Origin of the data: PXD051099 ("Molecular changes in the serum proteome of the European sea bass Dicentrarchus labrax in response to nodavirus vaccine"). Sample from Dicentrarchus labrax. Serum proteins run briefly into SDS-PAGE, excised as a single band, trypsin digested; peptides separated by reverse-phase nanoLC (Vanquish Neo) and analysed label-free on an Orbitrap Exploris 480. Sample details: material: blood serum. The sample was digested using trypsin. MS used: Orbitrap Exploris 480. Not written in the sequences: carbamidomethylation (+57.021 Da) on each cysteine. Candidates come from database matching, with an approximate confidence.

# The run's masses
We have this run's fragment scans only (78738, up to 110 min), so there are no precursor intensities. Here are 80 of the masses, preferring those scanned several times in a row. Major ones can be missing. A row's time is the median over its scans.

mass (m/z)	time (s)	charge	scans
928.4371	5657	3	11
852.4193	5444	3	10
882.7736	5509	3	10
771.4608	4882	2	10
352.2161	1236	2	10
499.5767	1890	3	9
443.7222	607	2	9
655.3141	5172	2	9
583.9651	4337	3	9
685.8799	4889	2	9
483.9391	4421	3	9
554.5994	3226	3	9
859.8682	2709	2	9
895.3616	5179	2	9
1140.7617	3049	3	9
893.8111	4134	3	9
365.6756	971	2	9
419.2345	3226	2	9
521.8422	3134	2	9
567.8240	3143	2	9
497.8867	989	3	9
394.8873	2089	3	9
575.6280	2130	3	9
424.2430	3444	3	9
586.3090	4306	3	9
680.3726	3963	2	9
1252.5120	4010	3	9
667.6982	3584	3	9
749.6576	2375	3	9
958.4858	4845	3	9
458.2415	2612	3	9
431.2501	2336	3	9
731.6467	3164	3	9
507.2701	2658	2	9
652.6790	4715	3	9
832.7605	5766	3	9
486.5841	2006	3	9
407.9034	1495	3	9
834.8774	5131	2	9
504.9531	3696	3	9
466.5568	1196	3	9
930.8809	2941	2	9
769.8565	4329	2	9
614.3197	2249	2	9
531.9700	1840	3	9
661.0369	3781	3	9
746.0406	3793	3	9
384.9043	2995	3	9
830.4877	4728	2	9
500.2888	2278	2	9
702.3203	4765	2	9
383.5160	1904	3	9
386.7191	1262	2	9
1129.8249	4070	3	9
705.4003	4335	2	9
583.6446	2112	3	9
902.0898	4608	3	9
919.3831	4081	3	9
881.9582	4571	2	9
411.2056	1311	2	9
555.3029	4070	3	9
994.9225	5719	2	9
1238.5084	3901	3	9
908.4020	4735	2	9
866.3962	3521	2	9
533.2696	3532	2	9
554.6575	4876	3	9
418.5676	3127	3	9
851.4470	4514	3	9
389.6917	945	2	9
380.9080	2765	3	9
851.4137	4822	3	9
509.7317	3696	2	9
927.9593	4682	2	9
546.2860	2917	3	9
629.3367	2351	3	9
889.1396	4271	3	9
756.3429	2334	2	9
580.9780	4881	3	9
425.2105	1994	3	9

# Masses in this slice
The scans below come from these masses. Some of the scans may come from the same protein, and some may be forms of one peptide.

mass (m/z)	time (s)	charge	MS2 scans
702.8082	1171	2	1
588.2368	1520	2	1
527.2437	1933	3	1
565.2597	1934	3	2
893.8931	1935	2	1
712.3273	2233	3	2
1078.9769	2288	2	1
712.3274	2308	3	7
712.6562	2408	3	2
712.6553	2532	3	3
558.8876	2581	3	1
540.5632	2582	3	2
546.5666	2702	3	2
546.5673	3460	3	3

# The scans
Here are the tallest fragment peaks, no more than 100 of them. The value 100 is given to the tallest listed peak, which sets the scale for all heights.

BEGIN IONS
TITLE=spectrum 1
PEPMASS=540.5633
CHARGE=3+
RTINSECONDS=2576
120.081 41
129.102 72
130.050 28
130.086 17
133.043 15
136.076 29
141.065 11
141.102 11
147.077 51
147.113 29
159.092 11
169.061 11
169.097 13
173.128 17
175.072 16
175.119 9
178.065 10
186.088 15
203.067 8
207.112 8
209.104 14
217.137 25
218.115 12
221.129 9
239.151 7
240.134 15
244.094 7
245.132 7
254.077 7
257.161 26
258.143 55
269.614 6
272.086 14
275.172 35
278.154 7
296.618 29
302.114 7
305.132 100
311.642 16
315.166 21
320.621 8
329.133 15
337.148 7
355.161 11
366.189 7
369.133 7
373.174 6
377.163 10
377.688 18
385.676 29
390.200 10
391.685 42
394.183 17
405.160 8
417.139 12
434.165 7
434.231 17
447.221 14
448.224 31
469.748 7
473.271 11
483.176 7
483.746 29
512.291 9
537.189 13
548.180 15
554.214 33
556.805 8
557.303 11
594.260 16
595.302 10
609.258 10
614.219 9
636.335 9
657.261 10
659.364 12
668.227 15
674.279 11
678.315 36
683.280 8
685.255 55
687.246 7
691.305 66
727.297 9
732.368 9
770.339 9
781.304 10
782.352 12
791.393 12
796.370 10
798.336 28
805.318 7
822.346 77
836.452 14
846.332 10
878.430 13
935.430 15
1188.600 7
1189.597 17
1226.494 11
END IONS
Top candidate: no peptide assigned

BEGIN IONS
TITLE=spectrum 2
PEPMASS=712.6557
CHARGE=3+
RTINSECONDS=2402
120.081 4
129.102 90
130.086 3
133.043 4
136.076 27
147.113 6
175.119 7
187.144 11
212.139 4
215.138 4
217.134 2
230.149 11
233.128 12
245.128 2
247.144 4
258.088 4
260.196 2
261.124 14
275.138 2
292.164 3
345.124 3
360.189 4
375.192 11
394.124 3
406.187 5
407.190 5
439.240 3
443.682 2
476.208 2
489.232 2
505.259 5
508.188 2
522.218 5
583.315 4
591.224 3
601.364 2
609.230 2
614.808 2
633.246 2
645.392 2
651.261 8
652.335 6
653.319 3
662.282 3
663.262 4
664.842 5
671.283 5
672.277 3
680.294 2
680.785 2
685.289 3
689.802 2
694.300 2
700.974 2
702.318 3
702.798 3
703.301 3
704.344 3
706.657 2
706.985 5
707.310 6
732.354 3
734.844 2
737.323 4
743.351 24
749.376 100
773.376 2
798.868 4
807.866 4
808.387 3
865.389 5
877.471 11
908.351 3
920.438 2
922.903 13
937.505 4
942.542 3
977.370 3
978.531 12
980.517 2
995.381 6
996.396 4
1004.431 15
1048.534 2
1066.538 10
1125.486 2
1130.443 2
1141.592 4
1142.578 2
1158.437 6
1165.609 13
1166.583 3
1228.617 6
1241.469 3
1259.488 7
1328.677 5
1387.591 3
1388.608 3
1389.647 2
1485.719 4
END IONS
Top candidate: KYDDQ(+0.98)PCSYTKPFVCAR
How sure: high, 99%
Protein: C-type lectin domain-containing protein (LOC127363565, A0A8P4GFC2)
Assignments:
mz,ion
120.081,immonium F
133.043,immonium C(cam)
136.076,immonium Y
175.119,y1
212.139,internal TK-H2O
217.134,internal PF-CO
230.149,internal TK
245.128,internal PF
247.144,internal FV
275.138,b2-NH3
292.164,b2
345.124,internal PCS
375.192,y6++
394.124,internal YDD
406.187,y3
407.190,b3
439.240,y7++
505.259,y4
508.188,internal PCSY
522.218,b4
609.230,internal PCSYT
614.808,y10++
633.246,b5-H2O
651.261,b5
652.335,y5
685.289,b11-H2O++
694.300,b11++
706.657,precursor-H2O+++
706.985,precursor-NH3+++
732.354,y6-NH3
734.844,y12-NH3++
743.351,y12++
749.376,y6
798.868,y13-H2O++
807.866,y13++
865.389,y14++
877.471,y7
908.351,b7
922.903,y15++
977.370,b8-H2O
978.531,y8
995.381,b8
1004.431,y16++
1130.443,a9
1141.592,y9
1158.437,b9
1228.617,y10
1241.469,b10-H2O
1259.488,b10
1387.591,b11
1485.719,y12

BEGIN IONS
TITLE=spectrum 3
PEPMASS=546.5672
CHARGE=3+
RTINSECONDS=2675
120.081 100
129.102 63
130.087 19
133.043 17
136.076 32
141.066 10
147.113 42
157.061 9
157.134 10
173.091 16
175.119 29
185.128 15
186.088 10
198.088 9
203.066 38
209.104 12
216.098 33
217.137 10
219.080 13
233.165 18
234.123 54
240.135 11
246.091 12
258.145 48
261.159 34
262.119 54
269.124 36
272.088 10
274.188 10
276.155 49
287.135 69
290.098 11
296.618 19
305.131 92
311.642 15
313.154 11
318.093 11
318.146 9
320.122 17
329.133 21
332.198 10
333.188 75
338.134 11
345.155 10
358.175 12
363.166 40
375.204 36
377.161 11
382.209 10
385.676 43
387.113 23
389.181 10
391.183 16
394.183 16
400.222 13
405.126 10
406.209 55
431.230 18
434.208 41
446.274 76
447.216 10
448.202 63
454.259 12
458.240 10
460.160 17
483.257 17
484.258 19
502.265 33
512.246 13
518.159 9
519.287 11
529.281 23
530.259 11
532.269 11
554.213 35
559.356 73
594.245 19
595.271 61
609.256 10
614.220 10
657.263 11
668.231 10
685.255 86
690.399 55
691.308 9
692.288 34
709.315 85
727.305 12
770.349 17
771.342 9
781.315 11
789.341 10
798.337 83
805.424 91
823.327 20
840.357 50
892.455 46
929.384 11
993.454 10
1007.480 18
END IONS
Top candidate: ANAHCMLMNFGDQ(+0.98)K
How sure: high, 99%
Protein: C-type lectin domain-containing protein (LOC127363565, A0A8P4GFC2)
Assignments:
mz,ion
120.081,immonium F
129.102,y1-H2O
130.087,y1-NH3
133.043,immonium C(cam)
147.113,y1
186.088,b2
258.145,y2-H2O
276.155,y2
320.122,internal FGD
391.183,y3
394.183,b4
448.202,y4
554.213,b5
595.271,y5
657.263,a6
668.231,b6-NH3
685.255,b6
691.308,y6-H2O
692.288,y6-NH3
709.315,y6
770.349,a7
781.315,b7-NH3
798.337,b7
823.327,y7-NH3
840.357,y7
929.384,b8

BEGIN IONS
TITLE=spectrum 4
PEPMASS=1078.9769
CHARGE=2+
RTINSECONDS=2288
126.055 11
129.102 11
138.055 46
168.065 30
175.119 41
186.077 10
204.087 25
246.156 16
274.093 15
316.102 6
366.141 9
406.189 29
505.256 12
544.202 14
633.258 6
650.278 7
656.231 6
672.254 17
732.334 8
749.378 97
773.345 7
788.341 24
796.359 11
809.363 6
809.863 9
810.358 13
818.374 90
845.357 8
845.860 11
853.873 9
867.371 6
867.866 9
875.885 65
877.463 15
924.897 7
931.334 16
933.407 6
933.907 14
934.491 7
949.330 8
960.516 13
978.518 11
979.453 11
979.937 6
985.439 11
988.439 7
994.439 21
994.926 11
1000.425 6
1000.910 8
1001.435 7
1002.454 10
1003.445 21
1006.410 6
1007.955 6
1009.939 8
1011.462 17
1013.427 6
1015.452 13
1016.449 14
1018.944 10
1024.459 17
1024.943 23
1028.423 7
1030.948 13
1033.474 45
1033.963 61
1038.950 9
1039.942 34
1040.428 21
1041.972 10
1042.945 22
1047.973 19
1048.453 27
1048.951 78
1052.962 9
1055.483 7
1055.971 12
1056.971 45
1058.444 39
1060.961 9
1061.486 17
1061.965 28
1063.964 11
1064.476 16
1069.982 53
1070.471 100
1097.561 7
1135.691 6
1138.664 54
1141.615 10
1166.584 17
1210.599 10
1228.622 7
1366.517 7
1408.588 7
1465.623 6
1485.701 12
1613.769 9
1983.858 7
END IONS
Relative to scan 2, the neutral mass is about 20.99 Da heavier. The peaks in common include scan 2's y1, y3, y4, y6, y7, y8, y10 and y12. Shifted by that mass, divided by the ion's charge: scan 2's b5 to 672.254, b11 to 1408.588, y15++ to 933.407.
Top candidate: KYDDQPCSYTKPFVCAR plus a sodium ion in place of a proton (+21.982 Da), site not determined
How sure: fairly high, 90%
Protein: C-type lectin domain-containing protein (LOC127363565, A0A8P4GFC2)
Assignments:
mz,ion
175.119,y1
246.156,y2
406.189,y3
505.256,y4
544.202,b4
672.254,b5
749.378,y6
867.371,b14-H2O++
867.866,b14-NH3++
877.463,y7
924.897,y15-NH3++
933.407,y15++
960.516,y8-H2O
978.518,y8
1006.410,y16-NH3++
1069.982,precursor-H2O++
1070.471,precursor-NH3++
1210.599,y10-H2O
1228.622,y10
1408.588,b11
1485.701,y12
1613.769,y13

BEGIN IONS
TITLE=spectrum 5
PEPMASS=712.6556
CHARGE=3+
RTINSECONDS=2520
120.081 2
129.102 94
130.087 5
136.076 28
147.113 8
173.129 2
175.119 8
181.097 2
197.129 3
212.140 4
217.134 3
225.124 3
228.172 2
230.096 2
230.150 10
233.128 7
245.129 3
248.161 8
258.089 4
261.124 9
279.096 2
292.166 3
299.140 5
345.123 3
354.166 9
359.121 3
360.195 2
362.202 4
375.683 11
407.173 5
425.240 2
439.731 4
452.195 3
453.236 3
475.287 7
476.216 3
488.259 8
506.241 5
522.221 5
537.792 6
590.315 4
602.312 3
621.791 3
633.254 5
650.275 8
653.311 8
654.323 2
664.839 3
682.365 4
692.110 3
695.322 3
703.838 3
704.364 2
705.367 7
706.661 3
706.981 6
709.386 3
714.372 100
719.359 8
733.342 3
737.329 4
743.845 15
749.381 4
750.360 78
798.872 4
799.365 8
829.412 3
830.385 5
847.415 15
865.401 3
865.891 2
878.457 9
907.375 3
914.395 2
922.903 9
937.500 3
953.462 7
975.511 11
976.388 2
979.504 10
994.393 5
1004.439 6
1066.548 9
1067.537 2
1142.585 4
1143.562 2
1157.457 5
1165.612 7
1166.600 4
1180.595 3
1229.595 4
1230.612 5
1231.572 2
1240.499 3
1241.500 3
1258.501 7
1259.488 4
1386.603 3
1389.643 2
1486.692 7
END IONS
Top candidate: none found

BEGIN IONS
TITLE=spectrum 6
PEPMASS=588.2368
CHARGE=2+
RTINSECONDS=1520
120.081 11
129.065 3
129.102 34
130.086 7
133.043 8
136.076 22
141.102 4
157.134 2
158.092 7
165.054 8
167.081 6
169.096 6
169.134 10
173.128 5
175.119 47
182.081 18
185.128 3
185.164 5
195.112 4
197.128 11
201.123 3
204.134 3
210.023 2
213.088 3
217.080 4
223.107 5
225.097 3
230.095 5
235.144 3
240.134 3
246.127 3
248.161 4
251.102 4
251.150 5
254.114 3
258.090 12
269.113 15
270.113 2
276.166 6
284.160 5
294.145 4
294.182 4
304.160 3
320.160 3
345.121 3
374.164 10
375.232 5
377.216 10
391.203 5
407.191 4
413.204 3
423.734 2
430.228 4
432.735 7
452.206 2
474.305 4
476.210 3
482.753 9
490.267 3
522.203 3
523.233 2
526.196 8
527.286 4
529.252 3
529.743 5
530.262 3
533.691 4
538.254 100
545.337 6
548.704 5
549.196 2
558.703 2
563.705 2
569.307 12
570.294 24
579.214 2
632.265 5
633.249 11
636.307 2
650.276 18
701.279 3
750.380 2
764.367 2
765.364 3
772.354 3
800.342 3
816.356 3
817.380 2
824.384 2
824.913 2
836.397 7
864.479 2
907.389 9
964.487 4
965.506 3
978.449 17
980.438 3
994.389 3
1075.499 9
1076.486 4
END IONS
Top candidate: KYDDQPCSY
How sure: high, 98%
Protein: C-type lectin domain-containing protein (LOC127363565, A0A8P4GFC2)
Assignments:
mz,ion
133.043,immonium C(cam)
136.076,immonium Y
182.081,y1
251.102,y2-H2O
269.113,y2
374.164,b6++
407.191,b3
526.196,y4
632.265,b5-H2O
633.249,b5-NH3
650.276,b5
994.389,b8

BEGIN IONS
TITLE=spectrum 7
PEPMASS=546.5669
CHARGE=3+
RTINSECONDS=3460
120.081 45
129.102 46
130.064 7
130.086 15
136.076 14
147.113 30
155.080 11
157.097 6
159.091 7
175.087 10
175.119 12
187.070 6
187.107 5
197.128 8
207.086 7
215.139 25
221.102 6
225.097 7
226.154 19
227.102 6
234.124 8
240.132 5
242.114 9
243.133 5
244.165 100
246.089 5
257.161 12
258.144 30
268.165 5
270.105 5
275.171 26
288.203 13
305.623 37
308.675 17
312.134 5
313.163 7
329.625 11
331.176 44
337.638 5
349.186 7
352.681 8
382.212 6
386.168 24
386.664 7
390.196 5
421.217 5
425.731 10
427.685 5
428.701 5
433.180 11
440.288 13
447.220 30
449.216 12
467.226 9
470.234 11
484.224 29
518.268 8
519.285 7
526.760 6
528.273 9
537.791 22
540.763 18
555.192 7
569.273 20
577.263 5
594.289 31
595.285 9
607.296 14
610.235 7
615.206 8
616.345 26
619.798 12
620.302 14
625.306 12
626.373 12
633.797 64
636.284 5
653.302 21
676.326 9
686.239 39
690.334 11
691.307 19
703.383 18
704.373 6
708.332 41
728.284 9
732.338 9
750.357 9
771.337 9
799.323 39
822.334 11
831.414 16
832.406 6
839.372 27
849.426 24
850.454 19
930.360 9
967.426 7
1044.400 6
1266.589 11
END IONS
Top candidate: AN(+0.98)AHCMLMNFGDQK
How sure: high, 98%
Protein: C-type lectin domain-containing protein (LOC127363565, A0A8P4GFC2)
Assignments:
mz,ion
120.081,immonium F
129.102,y1-H2O
130.086,y1-NH3
147.113,y1
187.070,b2
257.161,y2-H2O
258.144,y2-NH3
275.171,y2
390.196,y3
447.220,y4
555.192,b5
577.263,y5-NH3
594.289,y5
686.239,b6
691.307,y6-NH3
708.332,y6
799.323,b7
822.334,y7-NH3
839.372,y7
930.360,b8
1044.400,b9

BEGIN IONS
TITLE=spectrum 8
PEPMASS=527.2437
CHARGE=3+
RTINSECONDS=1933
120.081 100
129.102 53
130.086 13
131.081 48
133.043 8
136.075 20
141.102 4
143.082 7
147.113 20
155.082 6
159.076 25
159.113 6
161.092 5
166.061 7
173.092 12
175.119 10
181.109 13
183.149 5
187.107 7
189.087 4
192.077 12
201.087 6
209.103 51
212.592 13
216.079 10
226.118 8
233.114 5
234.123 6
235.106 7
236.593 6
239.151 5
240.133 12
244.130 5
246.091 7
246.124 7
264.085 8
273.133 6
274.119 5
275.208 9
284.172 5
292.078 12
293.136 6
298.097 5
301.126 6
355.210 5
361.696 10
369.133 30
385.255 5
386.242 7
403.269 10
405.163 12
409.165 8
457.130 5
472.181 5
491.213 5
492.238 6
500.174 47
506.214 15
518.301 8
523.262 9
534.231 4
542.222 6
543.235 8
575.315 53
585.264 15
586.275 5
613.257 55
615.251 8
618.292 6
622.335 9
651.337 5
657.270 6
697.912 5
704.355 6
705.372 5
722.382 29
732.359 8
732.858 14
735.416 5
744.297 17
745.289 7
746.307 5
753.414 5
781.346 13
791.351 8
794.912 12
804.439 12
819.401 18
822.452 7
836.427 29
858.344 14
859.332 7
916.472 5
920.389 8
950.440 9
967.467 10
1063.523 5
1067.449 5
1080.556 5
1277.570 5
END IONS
Top candidate: AHCMLMNFGDQKK
How sure: high, 99%
Protein: C-type lectin domain-containing protein (LOC127363565, A0A8P4GFC2)
Assignments:
mz,ion
120.081,immonium F
129.102,y1-H2O
130.086,y1-NH3
133.043,immonium C(cam)
147.113,y1
181.109,a2
209.103,b2
246.091,internal MN
264.085,internal CM-CO
275.208,y2
292.078,internal CM
298.097,internal HC
361.696,y6++
369.133,b3
385.255,y3-H2O
386.242,y3-NH3
403.269,y3
405.163,internal CML
472.181,a4
500.174,b4
542.222,internal HCML
575.315,y5
585.264,a5
613.257,b5
722.382,y6
744.297,b6
819.401,y7-NH3
836.427,y7
858.344,b7
950.440,y8-NH3
967.467,y8
1063.523,y9-NH3
1080.556,y9

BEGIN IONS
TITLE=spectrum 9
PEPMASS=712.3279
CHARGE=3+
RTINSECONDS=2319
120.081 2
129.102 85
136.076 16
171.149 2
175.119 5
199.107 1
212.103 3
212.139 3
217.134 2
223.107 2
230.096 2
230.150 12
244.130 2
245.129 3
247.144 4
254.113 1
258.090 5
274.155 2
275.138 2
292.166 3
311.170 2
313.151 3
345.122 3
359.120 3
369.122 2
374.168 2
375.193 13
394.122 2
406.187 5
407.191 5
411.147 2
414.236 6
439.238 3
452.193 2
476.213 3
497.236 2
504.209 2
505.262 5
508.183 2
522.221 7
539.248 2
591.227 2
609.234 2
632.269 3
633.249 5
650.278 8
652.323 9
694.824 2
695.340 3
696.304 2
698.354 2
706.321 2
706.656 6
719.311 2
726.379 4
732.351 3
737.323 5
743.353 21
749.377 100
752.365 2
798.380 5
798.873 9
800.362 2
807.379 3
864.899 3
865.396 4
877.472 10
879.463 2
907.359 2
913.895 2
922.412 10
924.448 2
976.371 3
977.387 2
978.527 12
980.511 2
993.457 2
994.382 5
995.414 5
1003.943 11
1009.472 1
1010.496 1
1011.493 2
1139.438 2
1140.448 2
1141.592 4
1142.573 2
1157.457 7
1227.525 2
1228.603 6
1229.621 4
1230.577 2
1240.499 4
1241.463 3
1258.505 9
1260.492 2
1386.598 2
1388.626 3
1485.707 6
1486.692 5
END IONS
Relative to scan 2, the neutral mass is about 0.98 Da lighter. Recurring here: that scan's y6++, y7, y7++, y8, y9, y10, y12 and y12++. Moved by the same mass: that scan's b5 to 650.278, b7 to 907.359, b8 to 994.382, b9 to 1157.457, b10 to 1258.505.
Top candidate: KYDDQPCSYTKPFVCAR
How sure: high, 99%
Protein: C-type lectin domain-containing protein (LOC127363565, A0A8P4GFC2)
Assignments:
mz,ion
120.081,immonium F
136.076,immonium Y
175.119,y1
212.139,internal TK-H2O
217.134,internal PF-CO
230.096,internal PC-CO
230.150,internal TK
245.129,internal PF
247.144,internal FV
258.090,internal PC
274.155,b2-H2O
275.138,b2-NH3
292.166,b2
345.122,internal PCS
359.120,internal DDQ
374.168,b6++
375.193,y6++
394.122,internal YDD
406.187,y3
407.191,b3
439.238,y7++
504.209,b4-H2O
505.262,y4
508.183,internal PCSY
522.221,b4
609.234,internal PCSYT
632.269,b5-H2O
633.249,b5-NH3
650.278,b5
652.323,y5
694.824,y11++
706.321,precursor-H2O+++
706.656,precursor-NH3+++
732.351,y6-NH3
743.353,y12++
749.377,y6
798.380,y13-H2O++
798.873,y13-NH3++
807.379,y13++
864.899,y14++
865.396,b14++
877.472,y7
907.359,b7
913.895,y15-NH3++
922.412,y15++
976.371,b8-H2O
978.527,y8
994.382,b8
995.414,y16-NH3++
1003.943,y16++
1139.438,b9-H2O
1140.448,b9-NH3
1141.592,y9
1157.457,b9
1228.603,y10
1240.499,b10-H2O
1241.463,b10-NH3
1258.505,b10
1386.598,b11
1388.626,y11
1485.707,y12

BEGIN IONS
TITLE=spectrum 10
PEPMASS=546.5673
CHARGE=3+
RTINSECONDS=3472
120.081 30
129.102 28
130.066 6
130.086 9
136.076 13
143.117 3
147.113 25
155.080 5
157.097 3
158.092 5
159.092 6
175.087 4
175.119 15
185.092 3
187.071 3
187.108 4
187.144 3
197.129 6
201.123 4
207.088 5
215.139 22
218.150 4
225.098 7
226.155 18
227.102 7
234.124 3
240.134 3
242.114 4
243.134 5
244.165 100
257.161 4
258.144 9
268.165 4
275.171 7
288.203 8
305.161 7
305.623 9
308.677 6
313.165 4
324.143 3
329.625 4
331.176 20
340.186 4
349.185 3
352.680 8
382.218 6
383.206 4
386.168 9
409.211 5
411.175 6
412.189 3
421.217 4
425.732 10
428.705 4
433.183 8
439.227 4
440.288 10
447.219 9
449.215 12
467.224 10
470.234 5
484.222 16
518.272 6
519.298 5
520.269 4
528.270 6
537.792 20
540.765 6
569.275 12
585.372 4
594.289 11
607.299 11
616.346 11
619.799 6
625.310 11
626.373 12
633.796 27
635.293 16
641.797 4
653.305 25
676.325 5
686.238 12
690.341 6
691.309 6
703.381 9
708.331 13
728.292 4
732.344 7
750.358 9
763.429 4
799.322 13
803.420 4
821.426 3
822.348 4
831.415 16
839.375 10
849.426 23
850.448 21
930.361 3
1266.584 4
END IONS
Same precursor as scan 7 and at about the same time. The peaks in common include that scan's b7, b8, y1, y2, y4, y5, y6 and y7.
Top candidate: AN(+0.98)AHCMLMNFGDQK
How sure: high, 98%
Protein: C-type lectin domain-containing protein (LOC127363565, A0A8P4GFC2)
Assignments:
mz,ion
120.081,immonium F
129.102,y1-H2O
130.086,y1-NH3
147.113,y1
187.071,b2
257.161,y2-H2O
258.144,y2-NH3
275.171,y2
447.219,y4
594.289,y5
686.238,b6
691.309,y6-NH3
708.331,y6
799.322,b7
822.348,y7-NH3
839.375,y7
930.361,b8

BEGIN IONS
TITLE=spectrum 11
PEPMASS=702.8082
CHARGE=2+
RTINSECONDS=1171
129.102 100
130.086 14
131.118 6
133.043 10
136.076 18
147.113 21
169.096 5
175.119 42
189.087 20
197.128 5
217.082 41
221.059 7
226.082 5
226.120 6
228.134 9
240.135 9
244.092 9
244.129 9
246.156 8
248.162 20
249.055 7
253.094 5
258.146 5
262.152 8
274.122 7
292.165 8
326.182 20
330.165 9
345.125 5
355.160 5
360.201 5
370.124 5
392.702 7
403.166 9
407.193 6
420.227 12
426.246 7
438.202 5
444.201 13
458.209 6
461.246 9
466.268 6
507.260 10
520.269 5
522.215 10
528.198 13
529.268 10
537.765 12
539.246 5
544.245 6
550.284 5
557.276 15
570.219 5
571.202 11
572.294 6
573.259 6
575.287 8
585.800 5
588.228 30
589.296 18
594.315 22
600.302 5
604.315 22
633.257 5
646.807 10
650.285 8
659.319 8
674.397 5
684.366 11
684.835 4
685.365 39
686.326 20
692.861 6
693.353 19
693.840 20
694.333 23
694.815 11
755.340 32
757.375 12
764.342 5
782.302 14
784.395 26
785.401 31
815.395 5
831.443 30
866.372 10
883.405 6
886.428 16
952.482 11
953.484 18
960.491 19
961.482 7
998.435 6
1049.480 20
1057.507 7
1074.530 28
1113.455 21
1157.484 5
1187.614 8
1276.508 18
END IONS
Compared with scan 6, the neutral mass is about 229.14 Da heavier. Shared peaks include that scan's b3 and b5. Shifted by that mass: that scan's y4 to 755.340 (y6 here).
Top candidate: KYDDQPCSYTK
How sure: high, 99%
Protein: C-type lectin domain-containing protein (LOC127363565, A0A8P4GFC2)
Assignments:
mz,ion
129.102,y1-H2O
130.086,y1-NH3
133.043,immonium C(cam)
136.076,immonium Y
147.113,y1
248.162,y2
292.165,b2
407.193,b3
522.215,b4
570.219,b9-H2O++
633.257,b5-NH3
650.285,b5
755.340,y6
866.372,y7-NH3
883.405,y7
998.435,y8
1113.455,y9
1276.508,y10

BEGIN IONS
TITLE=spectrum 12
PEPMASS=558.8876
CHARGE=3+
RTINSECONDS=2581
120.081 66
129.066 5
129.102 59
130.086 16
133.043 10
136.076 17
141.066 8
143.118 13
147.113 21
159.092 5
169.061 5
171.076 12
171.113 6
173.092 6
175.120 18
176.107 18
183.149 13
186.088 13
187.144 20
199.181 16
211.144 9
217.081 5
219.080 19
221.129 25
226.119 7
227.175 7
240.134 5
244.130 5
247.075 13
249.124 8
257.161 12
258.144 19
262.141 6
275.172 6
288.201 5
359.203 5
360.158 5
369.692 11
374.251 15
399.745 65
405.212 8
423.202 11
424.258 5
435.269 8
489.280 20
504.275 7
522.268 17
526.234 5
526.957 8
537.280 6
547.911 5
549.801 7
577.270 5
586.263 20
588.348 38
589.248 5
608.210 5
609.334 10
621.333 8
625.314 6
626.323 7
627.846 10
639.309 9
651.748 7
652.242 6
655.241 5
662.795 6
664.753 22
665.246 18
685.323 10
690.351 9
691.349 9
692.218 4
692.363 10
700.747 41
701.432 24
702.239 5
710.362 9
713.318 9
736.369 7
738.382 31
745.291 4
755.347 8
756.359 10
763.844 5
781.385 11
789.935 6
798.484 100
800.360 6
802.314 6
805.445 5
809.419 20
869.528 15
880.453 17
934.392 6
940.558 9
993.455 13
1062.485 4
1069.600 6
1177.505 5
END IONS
Top candidate: ANAHCMLMNFGDQK, carrying a calcium ion in place of two protons (+37.947 Da) at an undetermined site
How sure: low, 40%
Also possible: other - low, 60%
Protein: C-type lectin domain-containing protein (LOC127363565, A0A8P4GFC2), if the peptide is right
Assignments:
mz,ion
120.081,immonium F
129.102,y1-H2O
130.086,y1-NH3
133.043,immonium C(cam)
147.113,y1
169.061,b2-NH3
186.088,b2
257.161,y2-H2O
258.144,y2-NH3
275.172,y2
700.747,b12++
745.291,y12++
802.314,y13++

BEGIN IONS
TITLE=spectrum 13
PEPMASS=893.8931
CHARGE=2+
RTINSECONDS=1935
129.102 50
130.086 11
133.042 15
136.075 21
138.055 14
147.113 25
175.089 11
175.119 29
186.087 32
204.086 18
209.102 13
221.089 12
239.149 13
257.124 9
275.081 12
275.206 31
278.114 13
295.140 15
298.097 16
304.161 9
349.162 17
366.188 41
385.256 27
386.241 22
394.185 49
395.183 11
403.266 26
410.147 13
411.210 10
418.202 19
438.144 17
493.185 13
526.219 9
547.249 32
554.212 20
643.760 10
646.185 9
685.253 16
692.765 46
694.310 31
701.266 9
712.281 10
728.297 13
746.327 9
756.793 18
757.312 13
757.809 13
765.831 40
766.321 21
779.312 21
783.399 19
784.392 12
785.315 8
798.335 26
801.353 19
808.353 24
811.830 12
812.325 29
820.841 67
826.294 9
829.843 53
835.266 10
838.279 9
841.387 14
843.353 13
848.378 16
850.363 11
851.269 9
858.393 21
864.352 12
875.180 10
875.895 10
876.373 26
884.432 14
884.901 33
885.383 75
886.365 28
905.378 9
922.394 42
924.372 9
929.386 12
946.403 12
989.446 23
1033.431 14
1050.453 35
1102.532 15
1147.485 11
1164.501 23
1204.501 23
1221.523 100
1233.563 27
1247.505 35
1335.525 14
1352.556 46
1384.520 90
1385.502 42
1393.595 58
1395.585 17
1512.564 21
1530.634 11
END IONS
Relative to scan 8, the neutral mass is about 207.06 Da heavier. Shared peaks include that scan's y1, y2 and y3.
Top candidate: ANAHCMLMNFGDQKK with a sodium ion in place of a proton (+21.982 Da); the site is not settled
How sure: fairly high, 90%
Protein: C-type lectin domain-containing protein (LOC127363565, A0A8P4GFC2)
Assignments:
mz,ion
129.102,y1-H2O
130.086,y1-NH3
133.042,immonium C(cam)
147.113,y1
186.087,b2
209.102,internal AH
257.124,b3
275.206,y2
298.097,internal HC
366.188,a4
385.256,y3-H2O
386.241,y3-NH3
394.185,b4
403.266,y3
526.219,a5
554.212,b5
685.253,b6
692.765,b12++
756.793,b13++
757.312,y12-NH3++
757.809,y12-NH3++ isotope
765.831,y12++
798.335,b7
801.353,y13++
811.830,b14-H2O++
812.325,b14-NH3++
820.841,b14++
841.387,y7-NH3
858.393,y7
885.383,precursor-NH3++
929.386,b8
989.446,y8
1102.532,y9
1233.563,y10
1247.505,b11
1384.520,b12
1393.595,y11
1512.564,b13

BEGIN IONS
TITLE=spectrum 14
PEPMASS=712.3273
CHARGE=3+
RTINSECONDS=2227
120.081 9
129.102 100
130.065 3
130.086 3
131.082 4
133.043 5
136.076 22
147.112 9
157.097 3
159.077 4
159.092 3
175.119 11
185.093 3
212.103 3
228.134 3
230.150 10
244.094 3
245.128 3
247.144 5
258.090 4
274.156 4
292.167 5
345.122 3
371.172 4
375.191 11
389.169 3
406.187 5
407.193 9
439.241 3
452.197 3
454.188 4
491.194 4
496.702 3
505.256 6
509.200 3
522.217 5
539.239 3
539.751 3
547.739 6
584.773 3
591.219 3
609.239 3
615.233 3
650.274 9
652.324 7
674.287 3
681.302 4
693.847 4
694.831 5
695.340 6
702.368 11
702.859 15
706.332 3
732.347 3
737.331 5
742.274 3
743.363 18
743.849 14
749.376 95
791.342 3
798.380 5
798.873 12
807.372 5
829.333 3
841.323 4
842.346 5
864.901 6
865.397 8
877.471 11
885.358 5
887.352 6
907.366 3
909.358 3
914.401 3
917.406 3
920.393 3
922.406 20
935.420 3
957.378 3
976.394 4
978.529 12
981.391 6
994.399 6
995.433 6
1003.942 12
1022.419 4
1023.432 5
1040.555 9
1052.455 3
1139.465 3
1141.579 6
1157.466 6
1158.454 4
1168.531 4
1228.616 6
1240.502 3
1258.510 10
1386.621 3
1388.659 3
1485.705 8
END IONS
Same precursor as scan 9, but 2 min earlier. The peaks in common include scan 9's y10, y11++, y12, y12++, y13++, y14++, y15++ and y16++.
Top candidate: KYDDQPCSYTKPFVCAR
How sure: high, 99%
Protein: C-type lectin domain-containing protein (LOC127363565, A0A8P4GFC2)
Assignments:
mz,ion
120.081,immonium F
133.043,immonium C(cam)
136.076,immonium Y
175.119,y1
230.150,internal TK
244.094,internal DQ
245.128,internal PF
247.144,internal FV
258.090,internal PC
274.156,b2-H2O
292.167,b2
345.122,internal PCS
375.191,y6++
406.187,y3
407.193,b3
439.241,y7++
454.188,b7++
505.256,y4
522.217,b4
609.239,internal PCSYT
650.274,b5
652.324,y5
694.831,y11++
706.332,precursor-H2O+++
732.347,y6-NH3
737.331,internal PCSYTK
743.363,y12++
749.376,y6
798.380,y13-H2O++
798.873,y13-NH3++
807.372,y13++
864.901,y14++
865.397,b14++
877.471,y7
907.366,b7
922.406,y15++
976.394,b8-H2O
978.529,y8
994.399,b8
995.433,y16-NH3++
1003.942,y16++
1139.465,b9-H2O
1141.579,y9
1157.466,b9
1228.616,y10
1240.502,b10-H2O
1258.510,b10
1386.621,b11
1388.659,y11
1485.705,y12

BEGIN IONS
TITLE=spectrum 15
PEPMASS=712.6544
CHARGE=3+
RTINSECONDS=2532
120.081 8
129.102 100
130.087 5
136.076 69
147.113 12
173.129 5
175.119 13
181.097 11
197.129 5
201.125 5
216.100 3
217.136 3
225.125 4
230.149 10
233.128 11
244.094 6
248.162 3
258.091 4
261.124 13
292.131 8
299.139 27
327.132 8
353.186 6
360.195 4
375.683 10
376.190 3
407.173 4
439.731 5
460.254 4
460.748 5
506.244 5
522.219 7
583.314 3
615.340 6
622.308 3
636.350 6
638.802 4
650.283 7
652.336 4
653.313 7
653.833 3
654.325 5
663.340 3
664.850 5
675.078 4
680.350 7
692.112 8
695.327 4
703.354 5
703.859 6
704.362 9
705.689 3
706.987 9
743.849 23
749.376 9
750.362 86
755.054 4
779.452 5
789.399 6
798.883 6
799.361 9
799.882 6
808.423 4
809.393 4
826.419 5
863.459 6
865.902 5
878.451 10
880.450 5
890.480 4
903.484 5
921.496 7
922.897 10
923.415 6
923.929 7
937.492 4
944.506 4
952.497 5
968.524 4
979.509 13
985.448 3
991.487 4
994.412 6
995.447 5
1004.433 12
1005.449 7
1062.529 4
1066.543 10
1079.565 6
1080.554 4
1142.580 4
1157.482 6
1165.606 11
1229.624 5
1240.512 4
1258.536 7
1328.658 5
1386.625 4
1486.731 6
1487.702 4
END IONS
Top candidate: unassigned

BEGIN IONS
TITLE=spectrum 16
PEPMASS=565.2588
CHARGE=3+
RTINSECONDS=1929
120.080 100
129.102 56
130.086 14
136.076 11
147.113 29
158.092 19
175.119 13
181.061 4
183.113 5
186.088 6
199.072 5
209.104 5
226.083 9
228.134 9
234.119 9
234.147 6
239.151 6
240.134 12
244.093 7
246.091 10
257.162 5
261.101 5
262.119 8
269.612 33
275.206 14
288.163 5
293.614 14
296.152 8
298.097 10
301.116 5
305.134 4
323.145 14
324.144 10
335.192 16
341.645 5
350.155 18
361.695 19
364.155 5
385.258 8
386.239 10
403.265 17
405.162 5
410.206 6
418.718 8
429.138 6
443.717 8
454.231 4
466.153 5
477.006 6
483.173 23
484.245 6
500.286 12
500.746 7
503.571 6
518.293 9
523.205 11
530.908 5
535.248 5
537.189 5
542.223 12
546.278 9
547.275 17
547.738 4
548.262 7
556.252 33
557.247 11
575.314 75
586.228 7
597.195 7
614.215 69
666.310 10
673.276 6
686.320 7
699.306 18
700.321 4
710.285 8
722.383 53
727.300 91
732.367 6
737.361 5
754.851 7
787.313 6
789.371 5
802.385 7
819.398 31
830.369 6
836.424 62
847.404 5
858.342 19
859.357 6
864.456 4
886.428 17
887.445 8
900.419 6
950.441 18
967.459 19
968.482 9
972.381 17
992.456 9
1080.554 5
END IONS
Relative to scan 8, this peptide measures about 114.05 Da heavier. Shared peaks include scan 8's y2, y3, y5, y6, y6++, y7, y8 and y9. Shifted by that mass: scan 8's b2 to 323.145 (b3 here), b3 to 483.173 (b4 here), b4 to 614.215 (b5 here), b5 to 727.300 (b6 here), b6 to 858.342 (b7 here).
Top candidate: NAHCMLMNFGDQKK
How sure: high, 99%
Protein: C-type lectin domain-containing protein (LOC127363565, A0A8P4GFC2)
Assignments:
mz,ion
120.080,immonium F
129.102,y1-H2O
130.086,y1-NH3
147.113,y1
158.092,a2
186.088,b2
209.104,internal AH
244.093,internal DQ
246.091,internal MN
257.162,internal QK
262.119,internal NF
275.206,y2
288.163,y5++
298.097,internal HC
301.116,internal GDQ
305.134,b3-H2O
323.145,b3
361.695,y6++
364.155,b6++
385.258,y3-H2O
386.239,y3-NH3
403.265,y3
405.162,internal CML
410.206,y7-NH3++
418.718,y7++
429.138,internal HCM
466.153,b4-NH3
483.173,b4
484.245,y8++
500.286,y4-H2O
518.293,y4
542.223,internal HCML
575.314,y5
597.195,b5-NH3
614.215,b5
686.320,y11++
699.306,a6
710.285,b12++
722.383,y6
727.300,b6
754.851,y12++
819.398,y7-NH3
836.424,y7
858.342,b7
950.441,y8-NH3
967.459,y8
972.381,b8
1080.554,y9

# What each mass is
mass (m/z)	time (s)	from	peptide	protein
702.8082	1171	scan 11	KYDDQPCSYTK	C-type lectin domain-containing protein (A0A8P4GFC2)
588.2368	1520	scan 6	KYDDQPCSY	C-type lectin domain-containing protein (A0A8P4GFC2)
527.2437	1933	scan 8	AHCMLMNFGDQKK	C-type lectin domain-containing protein (A0A8P4GFC2)
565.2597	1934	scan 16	NAHCMLMNFGDQKK	C-type lectin domain-containing protein (A0A8P4GFC2)
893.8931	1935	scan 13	ANAHCMLMNFGDQKK, carrying a sodium ion in place of a proton (+21.982 Da) at an undetermined site	C-type lectin domain-containing protein (A0A8P4GFC2)
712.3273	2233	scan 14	KYDDQPCSYTKPFVCAR	C-type lectin domain-containing protein (A0A8P4GFC2)
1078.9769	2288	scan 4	KYDDQPCSYTKPFVCAR and a sodium ion in place of a proton (+21.982 Da), position not fixed by the fragments	C-type lectin domain-containing protein (A0A8P4GFC2)
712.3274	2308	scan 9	KYDDQPCSYTKPFVCAR	C-type lectin domain-containing protein (A0A8P4GFC2)
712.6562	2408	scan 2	KYDDQ(+0.98)PCSYTKPFVCAR	C-type lectin domain-containing protein (A0A8P4GFC2)
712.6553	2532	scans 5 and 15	no label	-
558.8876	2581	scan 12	ANAHCMLMNFGDQK and a calcium ion in place of two protons (+37.947 Da), position not fixed by the fragments (only a guess)	C-type lectin domain-containing protein (A0A8P4GFC2), if the peptide is right
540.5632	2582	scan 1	no label	-
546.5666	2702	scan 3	ANAHCMLMNFGDQ(+0.98)K	C-type lectin domain-containing protein (A0A8P4GFC2)
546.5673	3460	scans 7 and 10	AN(+0.98)AHCMLMNFGDQK	C-type lectin domain-containing protein (A0A8P4GFC2)

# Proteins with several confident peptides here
- Scans 2, 3, 4, 6, 7, 8, 9, 10, 11, 13, 14 and 16: 7 peptides of C-type lectin domain-containing protein (LOC127363565, A0A8P4GFC2). These scans cover residues 140-170 of its 172 residues. Scan 12 may belong here too.